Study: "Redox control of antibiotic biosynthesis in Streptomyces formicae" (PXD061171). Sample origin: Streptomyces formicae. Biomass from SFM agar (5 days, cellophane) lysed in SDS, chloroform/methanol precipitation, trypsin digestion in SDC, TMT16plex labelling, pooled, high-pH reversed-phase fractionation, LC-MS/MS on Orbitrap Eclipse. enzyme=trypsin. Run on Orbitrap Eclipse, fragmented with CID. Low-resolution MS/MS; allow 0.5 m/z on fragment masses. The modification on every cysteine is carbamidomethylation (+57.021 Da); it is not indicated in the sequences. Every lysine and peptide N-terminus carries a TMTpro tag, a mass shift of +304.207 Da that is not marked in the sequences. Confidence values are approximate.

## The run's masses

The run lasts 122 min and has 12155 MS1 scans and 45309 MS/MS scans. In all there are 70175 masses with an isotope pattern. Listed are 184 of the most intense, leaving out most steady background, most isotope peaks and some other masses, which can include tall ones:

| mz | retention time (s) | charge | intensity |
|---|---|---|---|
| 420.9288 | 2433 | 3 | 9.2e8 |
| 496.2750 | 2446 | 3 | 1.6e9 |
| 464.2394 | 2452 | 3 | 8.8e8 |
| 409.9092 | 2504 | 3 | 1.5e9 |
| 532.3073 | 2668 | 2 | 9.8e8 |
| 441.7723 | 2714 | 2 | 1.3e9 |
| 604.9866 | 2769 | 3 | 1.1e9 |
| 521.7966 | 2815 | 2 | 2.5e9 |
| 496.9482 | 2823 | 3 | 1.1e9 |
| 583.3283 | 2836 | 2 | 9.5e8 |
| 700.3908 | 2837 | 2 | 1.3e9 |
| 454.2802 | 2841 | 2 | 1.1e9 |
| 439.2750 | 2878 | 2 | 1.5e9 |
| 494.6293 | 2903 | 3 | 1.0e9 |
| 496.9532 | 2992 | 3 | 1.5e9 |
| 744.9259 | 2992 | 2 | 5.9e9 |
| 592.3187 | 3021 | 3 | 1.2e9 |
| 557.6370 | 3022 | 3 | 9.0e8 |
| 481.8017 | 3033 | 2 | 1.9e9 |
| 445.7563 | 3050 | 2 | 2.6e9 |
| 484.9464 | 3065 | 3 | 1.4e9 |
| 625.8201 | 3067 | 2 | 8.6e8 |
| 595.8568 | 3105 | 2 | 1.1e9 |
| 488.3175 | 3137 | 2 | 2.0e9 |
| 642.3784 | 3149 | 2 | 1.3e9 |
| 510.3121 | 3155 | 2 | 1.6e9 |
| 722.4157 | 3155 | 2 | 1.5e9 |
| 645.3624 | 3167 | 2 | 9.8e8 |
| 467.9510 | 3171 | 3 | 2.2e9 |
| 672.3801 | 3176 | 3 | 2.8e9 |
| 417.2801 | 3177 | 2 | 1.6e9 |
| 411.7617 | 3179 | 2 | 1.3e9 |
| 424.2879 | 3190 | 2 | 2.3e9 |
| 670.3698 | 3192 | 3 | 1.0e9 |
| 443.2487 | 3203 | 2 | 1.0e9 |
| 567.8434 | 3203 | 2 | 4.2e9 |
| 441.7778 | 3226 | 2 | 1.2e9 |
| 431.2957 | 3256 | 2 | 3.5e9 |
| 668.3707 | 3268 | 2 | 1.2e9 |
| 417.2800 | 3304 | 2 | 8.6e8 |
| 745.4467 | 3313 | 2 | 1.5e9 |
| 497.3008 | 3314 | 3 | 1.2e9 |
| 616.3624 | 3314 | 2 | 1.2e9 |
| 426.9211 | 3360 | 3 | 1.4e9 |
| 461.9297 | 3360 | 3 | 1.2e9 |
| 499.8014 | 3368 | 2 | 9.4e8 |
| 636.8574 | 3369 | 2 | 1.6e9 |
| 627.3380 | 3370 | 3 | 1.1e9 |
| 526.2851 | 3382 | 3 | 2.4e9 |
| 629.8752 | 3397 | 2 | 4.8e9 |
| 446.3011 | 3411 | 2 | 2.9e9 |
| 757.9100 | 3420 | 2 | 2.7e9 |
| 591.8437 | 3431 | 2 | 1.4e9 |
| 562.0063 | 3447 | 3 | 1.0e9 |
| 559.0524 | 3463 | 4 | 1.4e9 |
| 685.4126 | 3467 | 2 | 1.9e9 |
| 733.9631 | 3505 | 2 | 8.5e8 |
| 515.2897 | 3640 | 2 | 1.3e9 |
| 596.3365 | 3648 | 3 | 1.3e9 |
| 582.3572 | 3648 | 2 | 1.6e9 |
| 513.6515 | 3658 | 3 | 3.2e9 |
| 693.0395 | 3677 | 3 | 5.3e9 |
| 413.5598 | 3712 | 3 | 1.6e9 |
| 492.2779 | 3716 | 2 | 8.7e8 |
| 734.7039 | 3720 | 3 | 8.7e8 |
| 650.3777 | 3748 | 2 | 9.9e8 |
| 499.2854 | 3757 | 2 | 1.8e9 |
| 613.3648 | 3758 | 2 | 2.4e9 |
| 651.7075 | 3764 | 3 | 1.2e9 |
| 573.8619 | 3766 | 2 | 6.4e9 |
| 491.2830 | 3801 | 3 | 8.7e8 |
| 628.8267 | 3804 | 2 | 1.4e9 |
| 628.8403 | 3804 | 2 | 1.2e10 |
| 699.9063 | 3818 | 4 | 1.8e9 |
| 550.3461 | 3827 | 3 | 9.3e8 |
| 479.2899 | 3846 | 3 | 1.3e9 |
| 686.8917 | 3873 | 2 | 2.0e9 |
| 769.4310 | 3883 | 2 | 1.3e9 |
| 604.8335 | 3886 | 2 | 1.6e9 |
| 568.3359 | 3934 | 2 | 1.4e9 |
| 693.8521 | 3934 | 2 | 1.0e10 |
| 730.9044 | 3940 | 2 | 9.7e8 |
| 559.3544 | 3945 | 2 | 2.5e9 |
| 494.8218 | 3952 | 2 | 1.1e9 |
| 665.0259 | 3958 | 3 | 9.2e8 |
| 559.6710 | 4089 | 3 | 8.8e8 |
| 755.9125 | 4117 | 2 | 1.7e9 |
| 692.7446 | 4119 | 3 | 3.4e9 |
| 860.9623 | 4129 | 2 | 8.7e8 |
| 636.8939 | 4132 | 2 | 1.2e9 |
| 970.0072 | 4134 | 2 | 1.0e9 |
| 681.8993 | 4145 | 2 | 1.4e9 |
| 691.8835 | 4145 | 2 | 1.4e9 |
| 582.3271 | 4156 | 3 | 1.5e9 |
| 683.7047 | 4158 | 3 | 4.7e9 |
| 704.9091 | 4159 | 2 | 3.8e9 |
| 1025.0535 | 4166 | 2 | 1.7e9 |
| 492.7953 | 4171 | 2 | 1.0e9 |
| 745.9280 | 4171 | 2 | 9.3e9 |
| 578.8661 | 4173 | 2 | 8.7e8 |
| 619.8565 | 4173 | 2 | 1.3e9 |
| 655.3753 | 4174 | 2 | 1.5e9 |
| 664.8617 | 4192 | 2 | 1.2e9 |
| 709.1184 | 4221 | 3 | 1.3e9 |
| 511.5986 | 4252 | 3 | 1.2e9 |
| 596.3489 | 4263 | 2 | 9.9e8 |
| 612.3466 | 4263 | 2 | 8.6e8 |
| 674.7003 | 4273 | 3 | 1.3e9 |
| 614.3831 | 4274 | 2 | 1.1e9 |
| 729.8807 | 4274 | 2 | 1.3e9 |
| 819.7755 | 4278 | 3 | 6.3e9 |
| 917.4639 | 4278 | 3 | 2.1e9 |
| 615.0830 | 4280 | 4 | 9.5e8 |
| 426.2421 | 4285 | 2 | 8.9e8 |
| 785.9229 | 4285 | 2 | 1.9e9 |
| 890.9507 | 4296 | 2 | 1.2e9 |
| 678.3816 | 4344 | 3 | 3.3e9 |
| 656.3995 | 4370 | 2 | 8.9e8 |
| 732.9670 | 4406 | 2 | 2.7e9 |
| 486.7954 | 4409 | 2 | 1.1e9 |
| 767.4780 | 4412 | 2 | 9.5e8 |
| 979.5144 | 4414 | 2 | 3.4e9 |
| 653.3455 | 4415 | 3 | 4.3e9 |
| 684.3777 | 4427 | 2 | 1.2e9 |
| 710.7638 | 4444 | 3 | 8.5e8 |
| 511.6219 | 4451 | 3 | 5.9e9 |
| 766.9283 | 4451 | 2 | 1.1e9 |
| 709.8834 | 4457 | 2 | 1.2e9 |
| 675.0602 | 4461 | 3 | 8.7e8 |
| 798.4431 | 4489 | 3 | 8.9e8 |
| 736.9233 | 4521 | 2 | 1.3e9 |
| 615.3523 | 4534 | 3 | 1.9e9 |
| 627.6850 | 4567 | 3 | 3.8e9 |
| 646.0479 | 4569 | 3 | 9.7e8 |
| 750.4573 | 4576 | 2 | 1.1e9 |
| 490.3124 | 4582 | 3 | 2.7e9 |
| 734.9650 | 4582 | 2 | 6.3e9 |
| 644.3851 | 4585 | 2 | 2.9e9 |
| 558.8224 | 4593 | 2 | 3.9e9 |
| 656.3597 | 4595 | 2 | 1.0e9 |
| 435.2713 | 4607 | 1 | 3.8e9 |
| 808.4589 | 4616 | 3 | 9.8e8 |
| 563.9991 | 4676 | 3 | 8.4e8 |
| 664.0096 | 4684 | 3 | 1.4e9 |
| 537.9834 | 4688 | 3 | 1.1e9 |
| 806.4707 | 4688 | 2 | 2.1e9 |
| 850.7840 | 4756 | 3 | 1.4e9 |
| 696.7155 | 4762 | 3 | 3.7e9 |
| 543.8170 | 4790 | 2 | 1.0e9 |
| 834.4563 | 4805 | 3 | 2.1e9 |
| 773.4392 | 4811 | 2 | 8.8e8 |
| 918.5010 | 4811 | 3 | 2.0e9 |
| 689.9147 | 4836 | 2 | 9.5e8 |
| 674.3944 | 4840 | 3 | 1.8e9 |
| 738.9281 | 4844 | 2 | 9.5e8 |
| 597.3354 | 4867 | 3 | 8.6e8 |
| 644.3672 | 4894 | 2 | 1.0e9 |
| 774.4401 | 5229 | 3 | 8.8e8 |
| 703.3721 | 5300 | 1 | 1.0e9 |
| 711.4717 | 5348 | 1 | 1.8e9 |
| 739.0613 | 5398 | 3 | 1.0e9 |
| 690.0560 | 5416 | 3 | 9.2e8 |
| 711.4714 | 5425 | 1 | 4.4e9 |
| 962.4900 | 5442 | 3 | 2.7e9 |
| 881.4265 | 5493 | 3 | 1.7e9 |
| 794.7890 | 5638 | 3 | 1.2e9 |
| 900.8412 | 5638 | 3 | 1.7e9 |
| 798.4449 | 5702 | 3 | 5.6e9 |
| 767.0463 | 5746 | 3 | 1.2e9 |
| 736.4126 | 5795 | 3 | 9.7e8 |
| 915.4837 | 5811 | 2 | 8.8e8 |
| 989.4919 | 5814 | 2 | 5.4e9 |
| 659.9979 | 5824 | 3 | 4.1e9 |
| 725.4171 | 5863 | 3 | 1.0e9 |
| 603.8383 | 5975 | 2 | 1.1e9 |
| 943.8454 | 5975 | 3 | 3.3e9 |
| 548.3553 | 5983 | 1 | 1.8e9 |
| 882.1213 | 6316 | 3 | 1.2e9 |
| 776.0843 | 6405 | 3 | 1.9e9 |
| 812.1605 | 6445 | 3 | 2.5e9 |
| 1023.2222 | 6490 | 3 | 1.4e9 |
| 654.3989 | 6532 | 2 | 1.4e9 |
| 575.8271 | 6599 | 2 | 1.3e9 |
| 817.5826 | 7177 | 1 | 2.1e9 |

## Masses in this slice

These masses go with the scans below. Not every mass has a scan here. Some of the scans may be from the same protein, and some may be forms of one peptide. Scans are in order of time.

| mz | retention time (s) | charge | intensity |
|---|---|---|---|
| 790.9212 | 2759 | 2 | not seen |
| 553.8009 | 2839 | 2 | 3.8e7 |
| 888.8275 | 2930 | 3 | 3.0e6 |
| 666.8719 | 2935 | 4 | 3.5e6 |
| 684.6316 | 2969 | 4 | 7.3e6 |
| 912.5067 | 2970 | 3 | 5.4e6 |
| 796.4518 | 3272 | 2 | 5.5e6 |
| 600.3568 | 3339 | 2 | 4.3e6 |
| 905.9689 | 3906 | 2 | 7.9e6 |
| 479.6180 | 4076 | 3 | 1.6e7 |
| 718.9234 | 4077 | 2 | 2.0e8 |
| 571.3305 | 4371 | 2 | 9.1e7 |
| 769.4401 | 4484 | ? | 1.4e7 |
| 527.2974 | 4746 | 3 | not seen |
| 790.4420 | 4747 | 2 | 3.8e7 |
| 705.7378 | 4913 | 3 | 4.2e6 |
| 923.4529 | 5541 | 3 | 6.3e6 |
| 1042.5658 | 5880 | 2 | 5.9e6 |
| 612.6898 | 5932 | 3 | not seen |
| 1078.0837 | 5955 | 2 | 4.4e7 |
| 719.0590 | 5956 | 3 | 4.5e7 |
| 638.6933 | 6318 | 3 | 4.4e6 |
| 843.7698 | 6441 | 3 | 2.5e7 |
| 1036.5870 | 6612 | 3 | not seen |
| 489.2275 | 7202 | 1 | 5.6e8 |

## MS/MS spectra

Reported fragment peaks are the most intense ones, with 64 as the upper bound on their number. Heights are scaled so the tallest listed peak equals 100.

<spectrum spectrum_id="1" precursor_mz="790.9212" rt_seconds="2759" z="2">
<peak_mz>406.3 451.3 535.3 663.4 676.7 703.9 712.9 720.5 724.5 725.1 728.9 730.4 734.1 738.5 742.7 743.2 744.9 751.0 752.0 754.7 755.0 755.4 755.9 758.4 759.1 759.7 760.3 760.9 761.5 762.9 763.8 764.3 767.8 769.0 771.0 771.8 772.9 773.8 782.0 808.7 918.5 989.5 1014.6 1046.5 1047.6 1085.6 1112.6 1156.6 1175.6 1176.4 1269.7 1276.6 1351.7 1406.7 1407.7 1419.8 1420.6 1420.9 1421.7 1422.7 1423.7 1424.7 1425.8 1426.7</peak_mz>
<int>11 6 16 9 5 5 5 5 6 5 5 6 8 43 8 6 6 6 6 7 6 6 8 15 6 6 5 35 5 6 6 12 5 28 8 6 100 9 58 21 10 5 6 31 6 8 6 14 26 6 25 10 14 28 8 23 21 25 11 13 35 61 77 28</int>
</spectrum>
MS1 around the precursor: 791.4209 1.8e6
Best candidate: TEGASTYAALHR (prob. 99%)
Source protein: Altered inheritance of mitochondria protein 6 (KY5_0770c, A0A291Q2Q2)
Fragment assignments: 782.0 prec-H2O++, 1046.5 y10, 1406.7 b11, 1175.6 y11, 1269.7 b10, 535.3 b2, 1156.6 b9, 406.3 b1, 918.5 y8, 663.4 b4, 1407.7 b11 iso1, 1085.6 b8, 730.4 y6, 1014.6 b7, 1047.6 y10 iso1, 1176.4 y11 iso1, 989.5 y9, 703.9 b11++

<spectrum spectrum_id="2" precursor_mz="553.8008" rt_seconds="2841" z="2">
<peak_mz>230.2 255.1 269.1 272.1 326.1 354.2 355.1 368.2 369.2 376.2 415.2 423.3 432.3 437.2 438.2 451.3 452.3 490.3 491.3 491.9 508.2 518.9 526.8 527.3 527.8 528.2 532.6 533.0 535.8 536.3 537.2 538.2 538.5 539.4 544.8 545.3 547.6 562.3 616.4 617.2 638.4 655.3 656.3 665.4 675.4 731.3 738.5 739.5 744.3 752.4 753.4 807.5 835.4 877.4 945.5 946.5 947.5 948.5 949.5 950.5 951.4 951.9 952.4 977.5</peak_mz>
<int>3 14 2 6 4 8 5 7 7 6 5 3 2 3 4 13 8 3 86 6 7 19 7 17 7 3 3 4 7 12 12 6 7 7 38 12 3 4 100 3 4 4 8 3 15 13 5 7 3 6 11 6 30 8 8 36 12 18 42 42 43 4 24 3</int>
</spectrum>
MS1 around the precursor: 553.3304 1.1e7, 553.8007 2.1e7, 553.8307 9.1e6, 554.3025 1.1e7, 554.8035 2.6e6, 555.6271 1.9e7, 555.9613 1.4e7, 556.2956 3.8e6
Best candidate: ADALCPR (prob. 98%)
Source protein: Putative acyl-peptide hydrolase (KY5_6825, A0A291QK62)
Fragment assignments: 616.4 y5, 491.3 b2, 544.8 prec-H2O++, 835.4 b5, 675.4 b4, 255.1 y2-NH3, 731.3 y6, 545.3 y4, 376.2 b1, 272.1 y2, 807.5 a5, 415.2 y3-NH3, 562.3 b3, 617.2 y5 iso1, 432.3 y3

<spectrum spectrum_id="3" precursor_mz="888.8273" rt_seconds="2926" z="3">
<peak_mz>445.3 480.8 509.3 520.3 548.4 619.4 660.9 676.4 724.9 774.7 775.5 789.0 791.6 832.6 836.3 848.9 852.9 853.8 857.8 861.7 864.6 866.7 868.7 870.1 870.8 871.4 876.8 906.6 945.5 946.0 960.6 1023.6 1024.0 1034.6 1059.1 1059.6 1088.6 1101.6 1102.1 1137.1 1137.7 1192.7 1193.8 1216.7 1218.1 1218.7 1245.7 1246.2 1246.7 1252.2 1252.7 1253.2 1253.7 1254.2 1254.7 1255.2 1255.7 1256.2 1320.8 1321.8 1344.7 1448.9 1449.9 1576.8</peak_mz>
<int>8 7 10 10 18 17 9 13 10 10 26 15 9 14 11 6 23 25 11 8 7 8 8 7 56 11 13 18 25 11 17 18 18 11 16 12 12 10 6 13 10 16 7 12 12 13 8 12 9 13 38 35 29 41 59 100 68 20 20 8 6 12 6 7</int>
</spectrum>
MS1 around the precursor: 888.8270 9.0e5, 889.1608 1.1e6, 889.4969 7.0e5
Best candidate: SAGVGVGGAGAGAGAGAGTGSVSRPK (prob. 99%)
Source protein: Thymidylate kinase (tmk, A0A291QD58)
Fragment assignments: 1255.7 b14-H2O, 775.5 b6, 945.5 y20++, 852.9 y17++, 1320.8 y11, 1023.6 y22++, 548.4 y2, 619.4 b4, 960.6 b9, 1059.1 b24++, 1192.7 y9, 789.0 y15++, 832.6 b7, 1137.1 y25++, 676.4 b5, 1448.9 y13, 1088.6 b11, 1216.7 b13, 871.4 b8-H2O, 1034.6 y7, 724.9 y13++, 520.3 b3, 1101.6 y24++, 660.9 y11++, 1246.7 y10-NH3, 791.6 y4, 445.3 b2-H2O or b8++, 1321.8 y11 iso1, 1576.8 y15, 1193.8 y9 iso1, 1344.7 b15, 1449.9 y13 iso1

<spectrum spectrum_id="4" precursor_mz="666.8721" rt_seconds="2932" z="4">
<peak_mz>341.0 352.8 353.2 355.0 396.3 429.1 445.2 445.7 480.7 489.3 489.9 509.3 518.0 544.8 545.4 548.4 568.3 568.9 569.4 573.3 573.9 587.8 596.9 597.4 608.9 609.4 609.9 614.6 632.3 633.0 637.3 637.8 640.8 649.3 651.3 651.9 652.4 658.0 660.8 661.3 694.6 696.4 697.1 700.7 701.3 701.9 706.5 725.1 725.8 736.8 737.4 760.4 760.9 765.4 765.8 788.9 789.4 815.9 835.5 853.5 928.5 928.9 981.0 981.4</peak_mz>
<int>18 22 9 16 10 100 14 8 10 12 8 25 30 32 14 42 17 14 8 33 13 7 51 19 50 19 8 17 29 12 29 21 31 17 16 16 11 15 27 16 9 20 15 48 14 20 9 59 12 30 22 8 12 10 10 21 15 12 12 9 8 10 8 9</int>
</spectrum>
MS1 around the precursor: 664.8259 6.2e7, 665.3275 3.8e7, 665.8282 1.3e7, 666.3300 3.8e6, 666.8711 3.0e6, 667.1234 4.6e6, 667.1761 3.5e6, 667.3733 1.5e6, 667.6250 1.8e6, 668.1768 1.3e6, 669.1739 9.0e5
Same neutral mass as scan 3, at another charge and at about the same time. Shared peaks include scan 3's y2, y13++ and y15++.
Best candidate: SAGVGVGGAGAGAGAGAGTGSVSRPK (prob. 99%)
Source protein: Thymidylate kinase (tmk, A0A291QD58)
Fragment assignments: 725.1 y13++, 596.9 y9++, 608.9 b13++, 548.4 y2, 518.0 y7++, 736.8 b17++, 637.3 b14++, 788.9 y15++, 701.3 b16++, 765.4 b18++, 981.0 b23++, 760.4 y14++

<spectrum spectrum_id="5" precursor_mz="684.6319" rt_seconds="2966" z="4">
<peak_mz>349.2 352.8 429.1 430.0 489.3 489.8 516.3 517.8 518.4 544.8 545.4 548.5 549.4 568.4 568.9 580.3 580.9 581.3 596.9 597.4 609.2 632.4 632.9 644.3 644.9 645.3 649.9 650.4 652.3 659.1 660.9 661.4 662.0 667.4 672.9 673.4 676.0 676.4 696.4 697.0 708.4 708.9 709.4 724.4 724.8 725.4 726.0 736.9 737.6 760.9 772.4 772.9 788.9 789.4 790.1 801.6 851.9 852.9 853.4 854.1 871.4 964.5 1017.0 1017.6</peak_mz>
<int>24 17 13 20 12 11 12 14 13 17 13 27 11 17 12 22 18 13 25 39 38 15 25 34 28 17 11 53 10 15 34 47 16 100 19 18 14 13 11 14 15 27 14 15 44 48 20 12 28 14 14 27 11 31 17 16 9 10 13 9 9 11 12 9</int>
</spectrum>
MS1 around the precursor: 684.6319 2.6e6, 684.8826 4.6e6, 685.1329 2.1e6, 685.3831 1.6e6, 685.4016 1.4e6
Relative to scan 3, this peptide measures about 71.04 Da heavier. Shared peaks include that scan's y2, y11++, y13++, y15++ and y17++.
Best candidate: ASAGVGVGGAGAGAGAGAGTGSVSRPK (prob. 99%)
Source protein: Thymidylate kinase (tmk, A0A291QD58)
Fragment assignments: 725.4 y13++, 609.2 b13++, 644.3 b14++, 660.9 y11++, 789.4 y15++, 548.5 y2, 672.9 b15++, 708.4 b16++, 772.4 b18++, 516.3 b3-H2O or b10++, 736.9 b17++, 549.4 y2 iso1, 852.9 y17++

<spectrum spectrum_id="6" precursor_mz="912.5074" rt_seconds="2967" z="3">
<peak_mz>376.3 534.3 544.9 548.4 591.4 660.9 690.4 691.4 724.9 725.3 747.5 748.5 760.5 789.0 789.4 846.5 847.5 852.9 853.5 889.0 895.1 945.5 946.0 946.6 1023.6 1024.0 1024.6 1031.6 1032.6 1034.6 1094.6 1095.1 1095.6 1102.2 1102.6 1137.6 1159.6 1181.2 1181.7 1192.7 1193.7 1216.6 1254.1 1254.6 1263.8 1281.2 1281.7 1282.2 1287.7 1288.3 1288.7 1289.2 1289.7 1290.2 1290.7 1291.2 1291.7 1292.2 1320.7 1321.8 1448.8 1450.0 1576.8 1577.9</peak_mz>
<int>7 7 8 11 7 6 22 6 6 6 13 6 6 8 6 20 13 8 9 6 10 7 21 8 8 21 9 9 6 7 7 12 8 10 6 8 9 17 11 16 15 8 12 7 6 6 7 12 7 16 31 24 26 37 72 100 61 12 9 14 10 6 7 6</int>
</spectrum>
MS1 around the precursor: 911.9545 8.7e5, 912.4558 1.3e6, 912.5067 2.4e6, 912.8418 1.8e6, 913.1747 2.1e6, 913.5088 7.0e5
Same neutral mass as scan 5, in a different charge state and at about the same time. Shared peaks include that scan's y2, y11++, y13++, y15++ and y17++.
Best candidate: ASAGVGVGGAGAGAGAGAGTGSVSRPK (prob. 99%)
Source protein: Thymidylate kinase (tmk, A0A291QD58)
Fragment assignments: 690.4 b5, 1024.0 y22++, 846.5 b7, 1192.7 y9, 1193.7 y9 iso1, 847.5 b7 iso1, 747.5 b6, 1095.1 b25++, 548.4 y2, 1448.8 y13, 1320.7 y11, 1159.6 b12, 1031.6 b10, 852.9 y17++, 1137.6 y25++, 1216.6 b13, 789.0 y15++, 1287.7 b14, 591.4 b4, 534.3 b3, 1576.8 y15, 945.5 y20++, 1034.6 y7, 376.3 b1, 1577.9 y15 iso1, 748.5 b6 iso1, 691.4 b5 iso1, 660.9 y11++, 1450.0 y13 iso1, 724.9 y13++, 1032.6 b10 iso1, 1263.8 y10, 760.5 y14++

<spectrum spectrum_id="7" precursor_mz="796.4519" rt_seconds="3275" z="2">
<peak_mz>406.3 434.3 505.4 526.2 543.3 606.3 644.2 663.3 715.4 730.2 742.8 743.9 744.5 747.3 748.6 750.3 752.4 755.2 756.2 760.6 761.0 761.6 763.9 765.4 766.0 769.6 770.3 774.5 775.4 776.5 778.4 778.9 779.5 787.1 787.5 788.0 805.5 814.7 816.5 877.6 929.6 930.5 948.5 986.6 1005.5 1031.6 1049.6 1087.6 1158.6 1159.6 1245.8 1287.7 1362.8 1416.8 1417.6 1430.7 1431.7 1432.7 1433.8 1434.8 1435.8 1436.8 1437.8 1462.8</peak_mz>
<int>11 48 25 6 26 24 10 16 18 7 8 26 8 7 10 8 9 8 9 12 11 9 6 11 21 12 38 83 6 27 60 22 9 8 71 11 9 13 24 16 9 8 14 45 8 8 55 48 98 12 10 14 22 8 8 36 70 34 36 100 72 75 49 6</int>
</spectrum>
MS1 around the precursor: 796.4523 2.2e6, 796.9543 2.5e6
Best candidate: EATGLTATPVATR (prob. 99%)
Source protein: Coproporphyrinogen III oxidase (KY5_6205, A0A291QIE4)
Fragment assignments: 1158.6 y12, 787.5 prec-H2O++, 1049.6 b8, 1087.6 y11, 434.3 b1, 986.6 y10, 776.5 b5, 543.3 y5, 505.4 b2, 816.5 y8, 606.3 b3, 715.4 y7, 663.3 b4, 877.6 b6, 948.5 b7, 1159.6 y12 iso1, 406.3 a1, 644.2 y6, 748.6 a5, 1245.8 b10, 929.6 y9, 1031.6 b8-H2O, 526.2 y5-NH3

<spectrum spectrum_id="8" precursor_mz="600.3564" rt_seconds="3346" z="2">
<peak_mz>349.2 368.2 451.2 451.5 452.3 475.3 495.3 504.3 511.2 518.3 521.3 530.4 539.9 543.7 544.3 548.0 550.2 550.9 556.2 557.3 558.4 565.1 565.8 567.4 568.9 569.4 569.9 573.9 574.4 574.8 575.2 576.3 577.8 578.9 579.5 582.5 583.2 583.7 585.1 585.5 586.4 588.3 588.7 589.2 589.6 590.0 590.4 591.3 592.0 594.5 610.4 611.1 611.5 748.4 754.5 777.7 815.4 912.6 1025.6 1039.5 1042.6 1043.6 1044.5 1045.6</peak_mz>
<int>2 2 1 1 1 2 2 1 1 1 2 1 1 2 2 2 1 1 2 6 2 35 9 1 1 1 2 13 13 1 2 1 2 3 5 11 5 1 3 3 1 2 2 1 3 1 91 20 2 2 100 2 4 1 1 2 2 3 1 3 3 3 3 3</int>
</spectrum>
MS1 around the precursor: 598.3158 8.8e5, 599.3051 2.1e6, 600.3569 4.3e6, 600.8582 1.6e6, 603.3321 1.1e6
Best candidate: GIDPQPLR (prob. 35%)
Source protein: UvrABC system protein B (uvrB, A0A291Q5Z6), if the peptide is right
Fragment assignments: 610.4 y5, 590.4 b3, 912.6 b6, 495.3 y4-H2O

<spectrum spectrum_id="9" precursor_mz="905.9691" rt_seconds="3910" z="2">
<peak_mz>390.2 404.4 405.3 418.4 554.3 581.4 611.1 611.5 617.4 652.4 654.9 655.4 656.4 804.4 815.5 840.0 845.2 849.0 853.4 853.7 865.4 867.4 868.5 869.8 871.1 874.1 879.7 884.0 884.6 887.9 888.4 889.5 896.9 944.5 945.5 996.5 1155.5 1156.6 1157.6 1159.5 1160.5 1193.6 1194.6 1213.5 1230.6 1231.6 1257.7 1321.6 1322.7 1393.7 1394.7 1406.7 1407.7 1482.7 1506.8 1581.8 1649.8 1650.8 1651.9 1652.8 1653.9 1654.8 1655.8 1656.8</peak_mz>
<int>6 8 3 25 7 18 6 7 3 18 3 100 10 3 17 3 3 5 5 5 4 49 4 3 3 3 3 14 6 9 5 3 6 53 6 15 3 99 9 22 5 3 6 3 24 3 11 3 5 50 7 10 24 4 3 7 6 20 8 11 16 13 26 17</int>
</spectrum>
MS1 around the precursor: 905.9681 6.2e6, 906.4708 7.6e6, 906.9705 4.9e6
Best candidate: LYAYEPDTPGAGPR (prob. 99%)
Source protein: Putative acyl-peptide hydrolase (KY5_6825, A0A291QK62)
Fragment assignments: 655.4 y7, 1156.6 b7, 944.5 b5, 1393.7 y13, 867.4 y9, 418.4 b1, 1230.6 y12, 1159.5 y11, 581.4 b2, 652.4 b3, 815.5 b4, 996.5 y10, 1257.7 b8, 656.4 y7 iso1, 1157.6 b7 iso1, 554.3 y6, 1394.7 y13 iso1, 390.2 a1, 945.5 b5 iso1, 1160.5 y11 iso1, 1482.7 b11, 868.5 y9 iso1, 1231.6 y12 iso1, 1213.5 y12-NH3

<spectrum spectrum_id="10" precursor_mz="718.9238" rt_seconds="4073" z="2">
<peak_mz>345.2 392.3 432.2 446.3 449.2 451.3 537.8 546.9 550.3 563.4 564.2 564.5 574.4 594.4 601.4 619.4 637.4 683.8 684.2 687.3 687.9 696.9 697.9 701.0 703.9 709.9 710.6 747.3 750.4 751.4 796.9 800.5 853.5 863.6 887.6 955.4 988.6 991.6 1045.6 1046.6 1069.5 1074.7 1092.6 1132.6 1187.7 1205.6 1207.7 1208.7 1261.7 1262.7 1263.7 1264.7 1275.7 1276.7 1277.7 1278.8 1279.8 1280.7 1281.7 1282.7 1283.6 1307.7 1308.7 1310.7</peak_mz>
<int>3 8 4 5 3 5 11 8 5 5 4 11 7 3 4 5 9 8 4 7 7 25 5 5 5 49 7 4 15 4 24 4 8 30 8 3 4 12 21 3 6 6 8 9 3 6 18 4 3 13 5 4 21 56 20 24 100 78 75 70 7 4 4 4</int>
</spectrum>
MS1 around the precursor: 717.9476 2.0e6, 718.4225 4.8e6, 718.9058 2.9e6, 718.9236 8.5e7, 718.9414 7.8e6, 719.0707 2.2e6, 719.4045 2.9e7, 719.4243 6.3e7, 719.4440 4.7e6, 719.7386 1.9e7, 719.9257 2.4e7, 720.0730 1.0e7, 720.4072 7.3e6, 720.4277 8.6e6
Best candidate: SGTSLIQTIGR (prob. 99%)
Source protein: UvrABC system protein B (uvrB, A0A291Q5Z6)
Fragment assignments: 709.9 prec-H2O++, 863.6 b6, 1045.6 y10, 750.4 b5, 1262.7 b10, 991.6 b7, 637.4 b4, 887.6 y8, 1092.6 b8, 392.3 b1, 574.4 y5, 687.3 y6, 1205.6 b9, 1074.7 b8-H2O, 550.3 b3, 1263.7 b10 iso1, 619.4 b4-H2O, 446.3 y4, 988.6 y9, 800.5 y7, 751.4 b5 iso1, 1046.6 y10 iso1, 449.2 b2, 1187.7 b9-H2O, 345.2 y3

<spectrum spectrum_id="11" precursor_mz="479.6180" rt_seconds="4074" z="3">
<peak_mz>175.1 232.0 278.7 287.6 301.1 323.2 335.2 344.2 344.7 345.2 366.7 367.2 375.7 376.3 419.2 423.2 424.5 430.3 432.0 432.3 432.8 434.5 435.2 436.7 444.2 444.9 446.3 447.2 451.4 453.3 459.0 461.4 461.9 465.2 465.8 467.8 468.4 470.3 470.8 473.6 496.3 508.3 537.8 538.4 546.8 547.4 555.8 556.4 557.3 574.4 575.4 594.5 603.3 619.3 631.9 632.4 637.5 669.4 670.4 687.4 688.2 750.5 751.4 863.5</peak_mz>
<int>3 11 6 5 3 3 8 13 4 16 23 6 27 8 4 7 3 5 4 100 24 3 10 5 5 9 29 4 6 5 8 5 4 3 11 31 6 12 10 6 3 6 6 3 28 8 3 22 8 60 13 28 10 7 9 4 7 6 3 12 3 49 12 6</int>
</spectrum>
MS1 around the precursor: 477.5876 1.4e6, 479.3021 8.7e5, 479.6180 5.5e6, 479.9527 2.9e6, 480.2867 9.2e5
The same neutral mass as scan 10, at another charge and at about the same time. The peaks in common include that scan's b4, b5, b6, y3, y4, y5 and y6.
Best candidate: SGTSLIQTIGR (prob. 99%)
Source protein: UvrABC system protein B (uvrB, A0A291Q5Z6)
Fragment assignments: 432.3 b6++, 574.4 y5, 750.5 b5, 446.3 y4, 594.5 b9-H2O++, 546.8 b8++, 375.7 b5++, 345.2 y3, 575.4 y5 iso1, 344.2 y6++, 751.4 b5 iso1, 687.4 y6, 232.0 y2, 603.3 b9++, 435.2 y8-H2O++, 631.9 b10++, 335.2 y6-H2O++, 619.3 b4-H2O, 637.5 b4, 863.5 b6, 669.4 y6-H2O, 287.6 y5++, 447.2 y4 iso1, 496.3 b7++, 175.1 y1

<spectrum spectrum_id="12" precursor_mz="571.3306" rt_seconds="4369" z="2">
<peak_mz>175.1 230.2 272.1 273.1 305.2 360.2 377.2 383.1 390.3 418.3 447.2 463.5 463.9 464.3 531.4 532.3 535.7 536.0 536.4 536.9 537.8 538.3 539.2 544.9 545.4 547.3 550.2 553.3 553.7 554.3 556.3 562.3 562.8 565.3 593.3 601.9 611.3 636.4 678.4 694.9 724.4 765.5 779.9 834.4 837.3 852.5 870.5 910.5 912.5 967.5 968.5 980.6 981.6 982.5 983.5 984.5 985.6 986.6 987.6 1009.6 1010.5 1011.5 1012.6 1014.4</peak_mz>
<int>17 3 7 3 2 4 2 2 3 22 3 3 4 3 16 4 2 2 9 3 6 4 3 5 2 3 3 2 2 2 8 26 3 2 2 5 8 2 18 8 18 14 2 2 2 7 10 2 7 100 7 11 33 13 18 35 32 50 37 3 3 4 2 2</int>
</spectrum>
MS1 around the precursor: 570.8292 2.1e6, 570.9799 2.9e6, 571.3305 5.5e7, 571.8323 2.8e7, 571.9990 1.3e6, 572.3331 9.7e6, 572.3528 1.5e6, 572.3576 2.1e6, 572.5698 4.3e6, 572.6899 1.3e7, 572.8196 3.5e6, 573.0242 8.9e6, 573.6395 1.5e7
Best candidate: LLFSSDR (prob. 99%)
Source protein: Putative acyl-peptide hydrolase (KY5_6825, A0A291QK62)
Fragment assignments: 967.5 b6, 562.3 prec-H2O++, 418.3 b1, 678.4 b3, 724.4 y6, 175.1 y1, 531.4 b2, 765.5 b4, 611.3 y5, 852.5 b5, 272.1 y2-H2O, 968.5 b6 iso1, 360.2 y3-NH3, 532.3 b2 iso1, 447.2 y4-NH3, 390.3 a1, 464.3 y4, 593.3 y5-H2O, 834.4 b5-H2O, 377.2 y3

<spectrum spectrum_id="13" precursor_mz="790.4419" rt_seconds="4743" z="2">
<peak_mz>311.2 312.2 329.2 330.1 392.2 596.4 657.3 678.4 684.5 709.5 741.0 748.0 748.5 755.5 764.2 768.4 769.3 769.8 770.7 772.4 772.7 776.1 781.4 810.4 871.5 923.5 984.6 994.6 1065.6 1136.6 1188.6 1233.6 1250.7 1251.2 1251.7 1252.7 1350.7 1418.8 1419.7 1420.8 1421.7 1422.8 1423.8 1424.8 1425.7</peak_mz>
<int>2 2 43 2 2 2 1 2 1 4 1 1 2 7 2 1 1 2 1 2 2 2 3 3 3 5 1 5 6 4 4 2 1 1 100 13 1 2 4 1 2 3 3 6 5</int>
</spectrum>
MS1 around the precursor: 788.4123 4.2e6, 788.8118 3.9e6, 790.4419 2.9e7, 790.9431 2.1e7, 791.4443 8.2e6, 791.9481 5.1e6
Best candidate: SGFLTLAAADPGR (prob. 99%)
Source protein: Thymidylate kinase (tmk, A0A291QD58)
Fragment assignments: 1251.7 b10, 329.2 y3, 1252.7 b10 iso1, 1065.6 b8, 994.6 b7, 923.5 b6, 1188.6 y12, 1136.6 b9, 709.5 b4, 810.4 b5, 781.4 prec-H2O++, 871.5 y9, 596.4 b3, 312.2 y3-NH3, 1233.6 b10-H2O

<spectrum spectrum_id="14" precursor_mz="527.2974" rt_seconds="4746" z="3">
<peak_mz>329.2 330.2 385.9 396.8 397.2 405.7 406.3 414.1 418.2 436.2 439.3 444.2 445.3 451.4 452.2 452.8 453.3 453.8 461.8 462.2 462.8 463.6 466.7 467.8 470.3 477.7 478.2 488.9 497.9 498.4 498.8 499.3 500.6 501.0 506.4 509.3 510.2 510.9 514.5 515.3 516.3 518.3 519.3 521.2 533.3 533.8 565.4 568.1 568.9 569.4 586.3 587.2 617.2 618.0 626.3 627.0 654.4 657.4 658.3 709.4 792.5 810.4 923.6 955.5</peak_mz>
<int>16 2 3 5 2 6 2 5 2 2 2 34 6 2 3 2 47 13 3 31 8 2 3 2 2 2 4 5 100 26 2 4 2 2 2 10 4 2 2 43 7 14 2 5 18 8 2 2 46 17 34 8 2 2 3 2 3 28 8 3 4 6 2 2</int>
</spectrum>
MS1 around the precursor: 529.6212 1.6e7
The same neutral mass as scan 13, in a different charge state and at about the same time. Recurring here: that scan's b4, b5, b6 and y3.
Best candidate: SGFLTLAAADPGR (prob. 99%)
Source protein: Thymidylate kinase (tmk, A0A291QD58)
Fragment assignments: 497.9 b7++, 453.3 b6-H2O++, 568.9 b9++, 515.3 y5, 586.3 y6, 444.2 y4, 462.2 b6++, 657.4 y7, 533.3 b8++, 329.2 y3, 658.3 y7 iso1, 587.2 y6 iso1, 516.3 y5 iso1, 445.3 y4 iso1, 810.4 b5, 792.5 b5-H2O, 385.9 y8++, 709.4 b4, 436.2 y9++, 923.6 b6

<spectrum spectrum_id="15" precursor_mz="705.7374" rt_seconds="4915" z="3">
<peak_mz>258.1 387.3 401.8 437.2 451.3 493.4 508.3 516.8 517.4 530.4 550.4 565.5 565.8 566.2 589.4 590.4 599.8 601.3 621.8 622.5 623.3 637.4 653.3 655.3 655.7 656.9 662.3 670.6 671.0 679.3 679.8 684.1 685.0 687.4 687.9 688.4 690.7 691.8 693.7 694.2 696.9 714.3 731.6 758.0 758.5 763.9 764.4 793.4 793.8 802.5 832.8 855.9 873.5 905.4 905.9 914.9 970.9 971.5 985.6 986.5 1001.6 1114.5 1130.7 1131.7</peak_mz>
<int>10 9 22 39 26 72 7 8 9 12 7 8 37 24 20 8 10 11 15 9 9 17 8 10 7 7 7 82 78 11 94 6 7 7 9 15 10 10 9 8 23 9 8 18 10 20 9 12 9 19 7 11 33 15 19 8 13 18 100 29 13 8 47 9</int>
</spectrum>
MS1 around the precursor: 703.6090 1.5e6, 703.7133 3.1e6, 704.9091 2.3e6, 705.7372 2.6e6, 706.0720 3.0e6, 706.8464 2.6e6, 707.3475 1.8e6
Best candidate: LVVDAAQEPEAVTTVIR (prob. 99%)
Source protein: Thymidylate kinase (tmk, A0A291QD58)
Fragment assignments: 985.6 y9, 493.4 y9++, 1130.7 b8, 437.2 b6++, 565.8 b8++, 873.5 b6, 986.5 y9 iso1, 763.9 b12++, 589.4 y5, 802.5 b5, 688.4 y6, 621.8 y11++, 1001.6 b7, 970.9 b16++, 855.9 b14-H2O++, 1131.7 b8 iso1, 714.3 b11++, 387.3 y3, 517.4 b2, 731.6 b4, 1114.5 y10, 590.4 y5 iso1

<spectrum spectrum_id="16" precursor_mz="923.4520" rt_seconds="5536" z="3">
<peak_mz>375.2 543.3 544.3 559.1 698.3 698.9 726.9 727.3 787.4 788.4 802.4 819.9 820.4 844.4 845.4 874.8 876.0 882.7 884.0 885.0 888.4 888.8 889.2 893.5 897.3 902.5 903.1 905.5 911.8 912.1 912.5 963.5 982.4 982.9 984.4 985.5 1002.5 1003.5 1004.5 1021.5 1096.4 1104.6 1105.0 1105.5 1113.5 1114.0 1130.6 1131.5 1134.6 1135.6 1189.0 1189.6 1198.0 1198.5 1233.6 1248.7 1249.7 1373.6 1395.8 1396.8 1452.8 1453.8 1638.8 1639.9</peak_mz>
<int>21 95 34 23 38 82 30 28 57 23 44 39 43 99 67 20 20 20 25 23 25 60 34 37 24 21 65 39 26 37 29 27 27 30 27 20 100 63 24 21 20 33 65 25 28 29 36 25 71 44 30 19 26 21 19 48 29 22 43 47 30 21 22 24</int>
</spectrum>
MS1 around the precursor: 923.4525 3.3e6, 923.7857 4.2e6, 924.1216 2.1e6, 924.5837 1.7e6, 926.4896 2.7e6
Best candidate: ISDNWTLNFGWQGTGPM[+15.9949]PAAER (prob. 98%)
Source protein: Altered inheritance of mitochondria protein 6 (KY5_0770c, A0A291Q2Q2)
Fragment assignments: 1002.5 y10, 844.4 y8, 543.3 y5, 1134.6 b7, 845.4 y8 iso1, 1003.5 y10 iso1, 787.4 y7, 1248.7 b8, 1135.6 b7 iso1, 1395.8 b9, 819.9 b11++, 1130.6 y11, 544.3 y5 iso1, 1104.6 b17-H2O++, 1452.8 b10, 912.5 b13++, 1114.0 b17++, 1249.7 b8 iso1, 984.4 y10-H2O, 1198.0 b19++, 884.0 b12++, 1131.5 y11 iso1, 1639.9 b11 iso1, 788.4 y7 iso1, 1638.8 b11, 1373.6 y13, 902.5 b5-H2O, 375.2 y3, 1453.8 b10 iso1, 1021.5 b6, 1233.6 b20++

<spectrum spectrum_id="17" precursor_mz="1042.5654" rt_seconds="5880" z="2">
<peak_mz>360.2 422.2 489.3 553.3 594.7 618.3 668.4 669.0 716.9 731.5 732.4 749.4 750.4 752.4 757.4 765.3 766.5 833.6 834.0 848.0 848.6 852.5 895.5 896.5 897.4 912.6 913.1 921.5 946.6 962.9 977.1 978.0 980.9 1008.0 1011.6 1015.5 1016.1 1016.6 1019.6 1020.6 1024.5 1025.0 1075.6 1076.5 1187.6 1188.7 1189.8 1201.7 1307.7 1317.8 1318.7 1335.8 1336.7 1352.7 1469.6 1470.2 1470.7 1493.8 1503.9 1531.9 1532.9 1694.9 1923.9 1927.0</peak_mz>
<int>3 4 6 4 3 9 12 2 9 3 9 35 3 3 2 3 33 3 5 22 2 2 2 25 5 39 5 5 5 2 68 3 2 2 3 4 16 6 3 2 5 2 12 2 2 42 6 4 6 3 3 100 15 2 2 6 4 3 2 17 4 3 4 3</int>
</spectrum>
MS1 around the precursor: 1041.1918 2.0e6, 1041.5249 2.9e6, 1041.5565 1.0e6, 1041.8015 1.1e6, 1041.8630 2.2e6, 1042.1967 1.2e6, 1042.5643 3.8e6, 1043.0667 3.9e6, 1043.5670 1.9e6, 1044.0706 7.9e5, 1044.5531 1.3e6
Best candidate: VRGDTIEIFPVYEEL (prob. 99%)
Source protein: UvrABC system protein B (uvrB, A0A291Q5Z6)
Fragment assignments: 1335.8 b9, 977.1 b14++, 1188.7 b8, 912.6 b13++, 749.4 y6, 766.5 b11++, 896.5 y7, 848.0 b12++, 1531.9 b11, 1336.7 b9 iso1, 1075.6 b7, 668.4 b9++, 716.9 b10++, 732.4 b4, 1307.7 a9, 1189.8 b8 iso1, 946.6 b6, 897.4 y7 iso1, 553.3 y4, 1532.9 b11 iso1, 1317.8 b9-H2O, 833.6 b5, 1694.9 b12, 731.5 y6-H2O, 750.4 y6 iso1, 1352.7 y11, 1076.5 b7 iso1, 1503.9 a11

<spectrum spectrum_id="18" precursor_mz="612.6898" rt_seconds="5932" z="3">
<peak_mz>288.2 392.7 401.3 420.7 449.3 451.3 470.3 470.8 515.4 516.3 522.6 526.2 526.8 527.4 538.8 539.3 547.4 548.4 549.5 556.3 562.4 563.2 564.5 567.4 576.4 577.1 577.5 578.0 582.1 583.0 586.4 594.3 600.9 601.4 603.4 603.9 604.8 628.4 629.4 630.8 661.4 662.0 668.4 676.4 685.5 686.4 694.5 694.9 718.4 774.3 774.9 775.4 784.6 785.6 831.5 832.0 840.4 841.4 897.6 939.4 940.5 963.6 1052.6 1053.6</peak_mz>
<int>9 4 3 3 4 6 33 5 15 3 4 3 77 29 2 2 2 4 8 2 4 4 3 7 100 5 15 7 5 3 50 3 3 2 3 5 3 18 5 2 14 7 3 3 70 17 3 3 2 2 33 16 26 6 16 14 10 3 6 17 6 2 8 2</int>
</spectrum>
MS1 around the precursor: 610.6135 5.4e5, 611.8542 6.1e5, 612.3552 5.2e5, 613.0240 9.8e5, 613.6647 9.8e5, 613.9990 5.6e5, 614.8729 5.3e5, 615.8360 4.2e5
Best candidate: AGEYDVLVGINLLR (prob. 99%)
Source protein: UvrABC system protein B (uvrB, A0A291Q5Z6)
Fragment assignments: 576.4 b8++, 526.8 b7++, 685.5 y6, 774.9 b12++, 470.3 b6++, 784.6 y7, 628.4 y5, 939.4 b6, 686.4 y6 iso1, 831.5 b13++, 515.4 y4, 661.4 b10++, 840.4 b5, 288.2 y2, 1052.6 b7, 785.6 y7 iso1, 897.6 y8, 940.5 b6 iso1, 629.4 y5 iso1, 392.7 y7++, 562.4 b3, 449.3 y8++, 516.3 y4 iso1, 401.3 y3, 668.4 y6-NH3, 841.4 b5 iso1, 1053.6 b7 iso1, 718.4 b11++

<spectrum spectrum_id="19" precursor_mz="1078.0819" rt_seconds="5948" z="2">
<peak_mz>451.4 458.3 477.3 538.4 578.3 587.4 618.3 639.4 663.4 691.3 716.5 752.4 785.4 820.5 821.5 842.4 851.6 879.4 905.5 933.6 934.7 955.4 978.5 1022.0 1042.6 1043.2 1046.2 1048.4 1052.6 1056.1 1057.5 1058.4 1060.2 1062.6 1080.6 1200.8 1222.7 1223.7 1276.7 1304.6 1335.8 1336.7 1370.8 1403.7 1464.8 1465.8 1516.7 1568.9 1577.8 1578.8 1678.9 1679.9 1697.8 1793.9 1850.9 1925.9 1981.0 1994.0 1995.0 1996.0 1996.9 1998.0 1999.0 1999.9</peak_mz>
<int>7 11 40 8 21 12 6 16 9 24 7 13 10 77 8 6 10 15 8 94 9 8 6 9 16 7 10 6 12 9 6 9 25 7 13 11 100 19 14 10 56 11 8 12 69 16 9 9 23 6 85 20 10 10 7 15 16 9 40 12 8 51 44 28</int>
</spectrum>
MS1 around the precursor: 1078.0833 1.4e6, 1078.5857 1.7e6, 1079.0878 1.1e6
Best candidate: GDTIEIFPVYEELAVR (prob. 99%)
Source protein: UvrABC system protein B (uvrB, A0A291Q5Z6)
Fragment assignments: 1222.7 y10, 933.6 b6, 1678.9 y14, 820.5 b5, 1464.8 y12, 1335.8 y11, 477.3 b2, 691.3 b4, 1577.8 y13, 578.3 b3, 1679.9 y14 iso1, 1223.7 y10 iso1, 1981.0 b15, 1465.8 y12 iso1, 879.4 y7, 1276.7 b9, 1080.6 b7, 1052.6 a7, 587.4 y5, 1336.7 y11 iso1, 458.3 y4, 1697.8 b12, 1793.9 y15, 934.7 b6 iso1, 663.4 a4, 1568.9 b11, 905.5 a6, 821.5 b5 iso1, 538.4 y9++, 1062.6 b7-H2O, 716.5 y6, 978.5 y8, 1057.5 y9-H2O, 1578.8 y13 iso1

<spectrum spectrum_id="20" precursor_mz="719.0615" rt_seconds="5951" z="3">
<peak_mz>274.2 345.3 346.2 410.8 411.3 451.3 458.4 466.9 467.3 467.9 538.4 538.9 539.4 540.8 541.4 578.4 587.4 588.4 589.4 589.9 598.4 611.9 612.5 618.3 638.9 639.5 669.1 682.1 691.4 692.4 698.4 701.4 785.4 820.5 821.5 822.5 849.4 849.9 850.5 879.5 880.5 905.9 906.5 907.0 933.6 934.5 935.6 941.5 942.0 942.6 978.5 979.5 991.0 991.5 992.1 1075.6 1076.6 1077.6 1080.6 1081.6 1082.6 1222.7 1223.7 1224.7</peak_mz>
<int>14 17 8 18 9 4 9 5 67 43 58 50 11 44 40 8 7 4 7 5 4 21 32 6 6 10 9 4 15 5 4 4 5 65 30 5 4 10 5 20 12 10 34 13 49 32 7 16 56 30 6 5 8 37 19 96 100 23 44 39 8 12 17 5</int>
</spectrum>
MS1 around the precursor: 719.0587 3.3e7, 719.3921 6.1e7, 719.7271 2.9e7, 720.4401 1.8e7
Same neutral mass as scan 19, at another charge and at about the same time. The peaks in common include that scan's b6, b7, y4, y5, y7, y8, y9++ and y10.
Best candidate: GDTIEIFPVYEELAVR (prob. 99%)
Source protein: UvrABC system protein B (uvrB, A0A291Q5Z6)
Fragment assignments: 1075.6 y9, 820.5 b5, 538.4 y9++, 933.6 b6, 1080.6 b7, 934.5 b6 iso1, 821.5 b5 iso1, 611.9 y10++, 879.5 y7, 410.8 b5++, 345.3 y3, 941.5 b14++, 691.4 b4, 274.2 y2, 1222.7 y10, 880.5 y7 iso1, 905.9 b13++, 849.9 b12++, 458.4 y4, 578.4 b3, 991.0 b15++, 589.4 b8++, 587.4 y5, 638.9 b9++, 978.5 y8, 692.4 b4 iso1, 698.4 y6-H2O

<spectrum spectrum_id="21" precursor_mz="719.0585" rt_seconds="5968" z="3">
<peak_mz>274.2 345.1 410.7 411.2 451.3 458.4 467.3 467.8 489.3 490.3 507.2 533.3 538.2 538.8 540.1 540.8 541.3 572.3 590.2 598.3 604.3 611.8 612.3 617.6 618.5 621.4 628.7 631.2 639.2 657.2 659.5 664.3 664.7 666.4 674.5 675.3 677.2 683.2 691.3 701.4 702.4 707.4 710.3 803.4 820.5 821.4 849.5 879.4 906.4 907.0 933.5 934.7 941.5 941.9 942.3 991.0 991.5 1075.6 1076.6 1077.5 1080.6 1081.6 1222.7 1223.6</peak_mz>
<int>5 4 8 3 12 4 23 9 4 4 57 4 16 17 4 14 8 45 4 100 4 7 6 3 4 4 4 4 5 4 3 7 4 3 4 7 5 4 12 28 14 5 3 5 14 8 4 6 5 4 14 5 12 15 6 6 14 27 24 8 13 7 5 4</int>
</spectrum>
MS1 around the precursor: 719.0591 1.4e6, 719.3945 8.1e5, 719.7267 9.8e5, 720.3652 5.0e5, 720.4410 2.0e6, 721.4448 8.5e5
Same neutral mass as scan 19, at another charge and at about the same time. The peaks in common include scan 19's b4, b5, b6, b7, y4, y7, y9++ and y10.
Best candidate: GDTIEIFPVYEELAVR (prob. 90%)
Source protein: UvrABC system protein B (uvrB, A0A291Q5Z6)
Fragment assignments: 1075.6 y9, 467.3 b6++, 538.8 y9++, 941.9 b14++, 933.5 b6, 540.8 b7++, 820.5 b5, 991.5 b15++, 1080.6 b7, 691.3 b4, 821.4 b5 iso1, 611.8 y10++, 1081.6 b7 iso1, 879.4 y7, 934.7 b6 iso1, 274.2 y2, 1222.7 y10, 458.4 y4, 849.5 b12++, 1223.6 y10 iso1

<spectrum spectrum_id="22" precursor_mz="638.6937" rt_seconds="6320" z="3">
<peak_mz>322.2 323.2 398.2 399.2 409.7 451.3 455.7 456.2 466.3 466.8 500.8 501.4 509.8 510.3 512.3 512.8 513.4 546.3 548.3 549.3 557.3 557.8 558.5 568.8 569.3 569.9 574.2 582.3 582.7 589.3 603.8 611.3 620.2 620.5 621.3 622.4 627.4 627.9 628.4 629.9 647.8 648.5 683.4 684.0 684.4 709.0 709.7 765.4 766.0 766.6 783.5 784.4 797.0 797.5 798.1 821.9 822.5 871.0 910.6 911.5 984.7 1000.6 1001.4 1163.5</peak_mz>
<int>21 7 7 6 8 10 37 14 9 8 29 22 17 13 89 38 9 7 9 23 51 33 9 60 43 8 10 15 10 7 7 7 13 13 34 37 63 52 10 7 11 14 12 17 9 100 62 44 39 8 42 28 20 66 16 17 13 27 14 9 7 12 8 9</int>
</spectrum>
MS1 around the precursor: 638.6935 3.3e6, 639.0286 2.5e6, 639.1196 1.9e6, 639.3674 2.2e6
Best candidate: ALEAELSLYAQVFR (prob. 90%)
Source protein: Putative acyl-peptide hydrolase (KY5_6825, A0A291QK62)
Fragment assignments: 557.3 b8-H2O++, 765.4 y6-H2O, 783.5 y6, 500.8 b7-H2O++, 549.3 y4, 322.2 y2, 797.0 b12++, 509.8 b7++, 620.5 y5, 1000.6 b7-H2O, 683.4 b10++, 647.8 b9++, 1001.4 b7-H2O iso1

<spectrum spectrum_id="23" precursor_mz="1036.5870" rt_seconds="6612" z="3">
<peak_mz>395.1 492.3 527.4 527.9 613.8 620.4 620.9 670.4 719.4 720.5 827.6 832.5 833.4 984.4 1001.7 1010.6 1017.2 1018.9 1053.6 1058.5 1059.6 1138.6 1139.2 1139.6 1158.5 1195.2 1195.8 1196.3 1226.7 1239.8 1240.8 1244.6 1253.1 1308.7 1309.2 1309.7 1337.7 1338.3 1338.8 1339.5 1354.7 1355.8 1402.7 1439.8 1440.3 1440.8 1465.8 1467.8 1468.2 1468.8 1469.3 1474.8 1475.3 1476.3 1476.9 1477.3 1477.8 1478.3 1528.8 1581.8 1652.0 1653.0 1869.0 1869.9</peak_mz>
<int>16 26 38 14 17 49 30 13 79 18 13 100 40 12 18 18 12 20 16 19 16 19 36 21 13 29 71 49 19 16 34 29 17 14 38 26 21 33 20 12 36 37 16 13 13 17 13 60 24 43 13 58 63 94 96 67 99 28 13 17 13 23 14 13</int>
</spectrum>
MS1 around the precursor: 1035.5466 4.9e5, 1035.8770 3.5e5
Best candidate: EGLDLPEVSLVAILDADKEGFLR (prob. 99%)
Source protein: UvrABC system protein B (uvrB, A0A291Q5Z6)
Fragment assignments: 832.5 b5, 719.4 b4, 1467.8 y10, 620.4 y8++, 833.4 b5 iso1, 527.4 y6++, 1355.8 y9 iso1, 1354.7 y9, 1195.2 y19++, 1244.6 b9, 492.3 y4, 1309.7 y21++, 1139.6 b8-H2O, 1138.6 y18++, 1226.7 b9-H2O, 1058.5 b7, 720.5 b4 iso1, 1253.1 y20++, 1239.8 y8, 1053.6 y6, 1869.0 b15, 1308.7 b19++, 1652.0 y12, 1869.9 b15 iso1

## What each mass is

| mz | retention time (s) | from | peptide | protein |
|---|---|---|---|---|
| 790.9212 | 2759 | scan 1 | TEGASTYAALHR | Altered inheritance of mitochondria protein 6 (A0A291Q2Q2) |
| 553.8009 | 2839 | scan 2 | ADALCPR | Putative acyl-peptide hydrolase (A0A291QK62) |
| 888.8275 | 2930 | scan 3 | SAGVGVGGAGAGAGAGAGTGSVSRPK | tmk |
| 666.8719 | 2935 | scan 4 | SAGVGVGGAGAGAGAGAGTGSVSRPK | tmk |
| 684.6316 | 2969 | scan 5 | ASAGVGVGGAGAGAGAGAGTGSVSRPK | tmk |
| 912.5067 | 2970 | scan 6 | ASAGVGVGGAGAGAGAGAGTGSVSRPK | tmk |
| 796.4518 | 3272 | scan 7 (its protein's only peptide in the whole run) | EATGLTATPVATR | Coproporphyrinogen III oxidase (A0A291QIE4) (rests on one peptide) |
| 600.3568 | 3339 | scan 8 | GIDPQPLR (only a guess) | uvrB, if the peptide is right |
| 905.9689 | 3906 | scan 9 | LYAYEPDTPGAGPR | Putative acyl-peptide hydrolase (A0A291QK62) |
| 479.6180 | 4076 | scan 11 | SGTSLIQTIGR | uvrB |
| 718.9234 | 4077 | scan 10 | SGTSLIQTIGR | uvrB |
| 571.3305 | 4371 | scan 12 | LLFSSDR | Putative acyl-peptide hydrolase (A0A291QK62) |
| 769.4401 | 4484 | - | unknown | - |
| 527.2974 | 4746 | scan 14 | SGFLTLAAADPGR | tmk |
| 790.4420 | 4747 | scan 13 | SGFLTLAAADPGR | tmk |
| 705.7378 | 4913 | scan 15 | LVVDAAQEPEAVTTVIR | tmk |
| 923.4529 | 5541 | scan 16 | ISDNWTLNFGWQGTGPM[+15.9949]PAAER | Altered inheritance of mitochondria protein 6 (A0A291Q2Q2) |
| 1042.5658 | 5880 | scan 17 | VRGDTIEIFPVYEEL | uvrB |
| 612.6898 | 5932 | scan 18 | AGEYDVLVGINLLR | uvrB |
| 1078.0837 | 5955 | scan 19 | GDTIEIFPVYEELAVR | uvrB |
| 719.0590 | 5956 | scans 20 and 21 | GDTIEIFPVYEELAVR | uvrB |
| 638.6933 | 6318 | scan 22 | ALEAELSLYAQVFR | Putative acyl-peptide hydrolase (A0A291QK62) |
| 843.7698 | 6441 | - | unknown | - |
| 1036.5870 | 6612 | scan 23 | EGLDLPEVSLVAILDADKEGFLR | uvrB |
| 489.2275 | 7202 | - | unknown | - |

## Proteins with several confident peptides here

- Scans 1 and 16: 2 peptides of Altered inheritance of mitochondria protein 6 (KY5_0770c, A0A291Q2Q2). These scans cover residues 129-140 and 205-226 of its 288 residues.
- Scans 2, 9, 12 and 22: 4 peptides of Putative acyl-peptide hydrolase (KY5_6825, A0A291QK62). These scans cover residues 103-116, 253-259, 276-282 and 635-648 of its 662 residues.
- Scans 3, 4, 5, 6, 13, 14 and 15: 4 peptides of Thymidylate kinase (tmk, A0A291QD58). These scans cover residues 672-684, 686-702 and 876-902 of its 1074 residues.
- Scans 10, 11, 17, 18, 19, 20, 21 and 23: 5 peptides of UvrABC system protein B (uvrB, A0A291Q5Z6). These scans cover residues 204-221 and 501-548 of its 712 residues. Scan 8 may belong here too.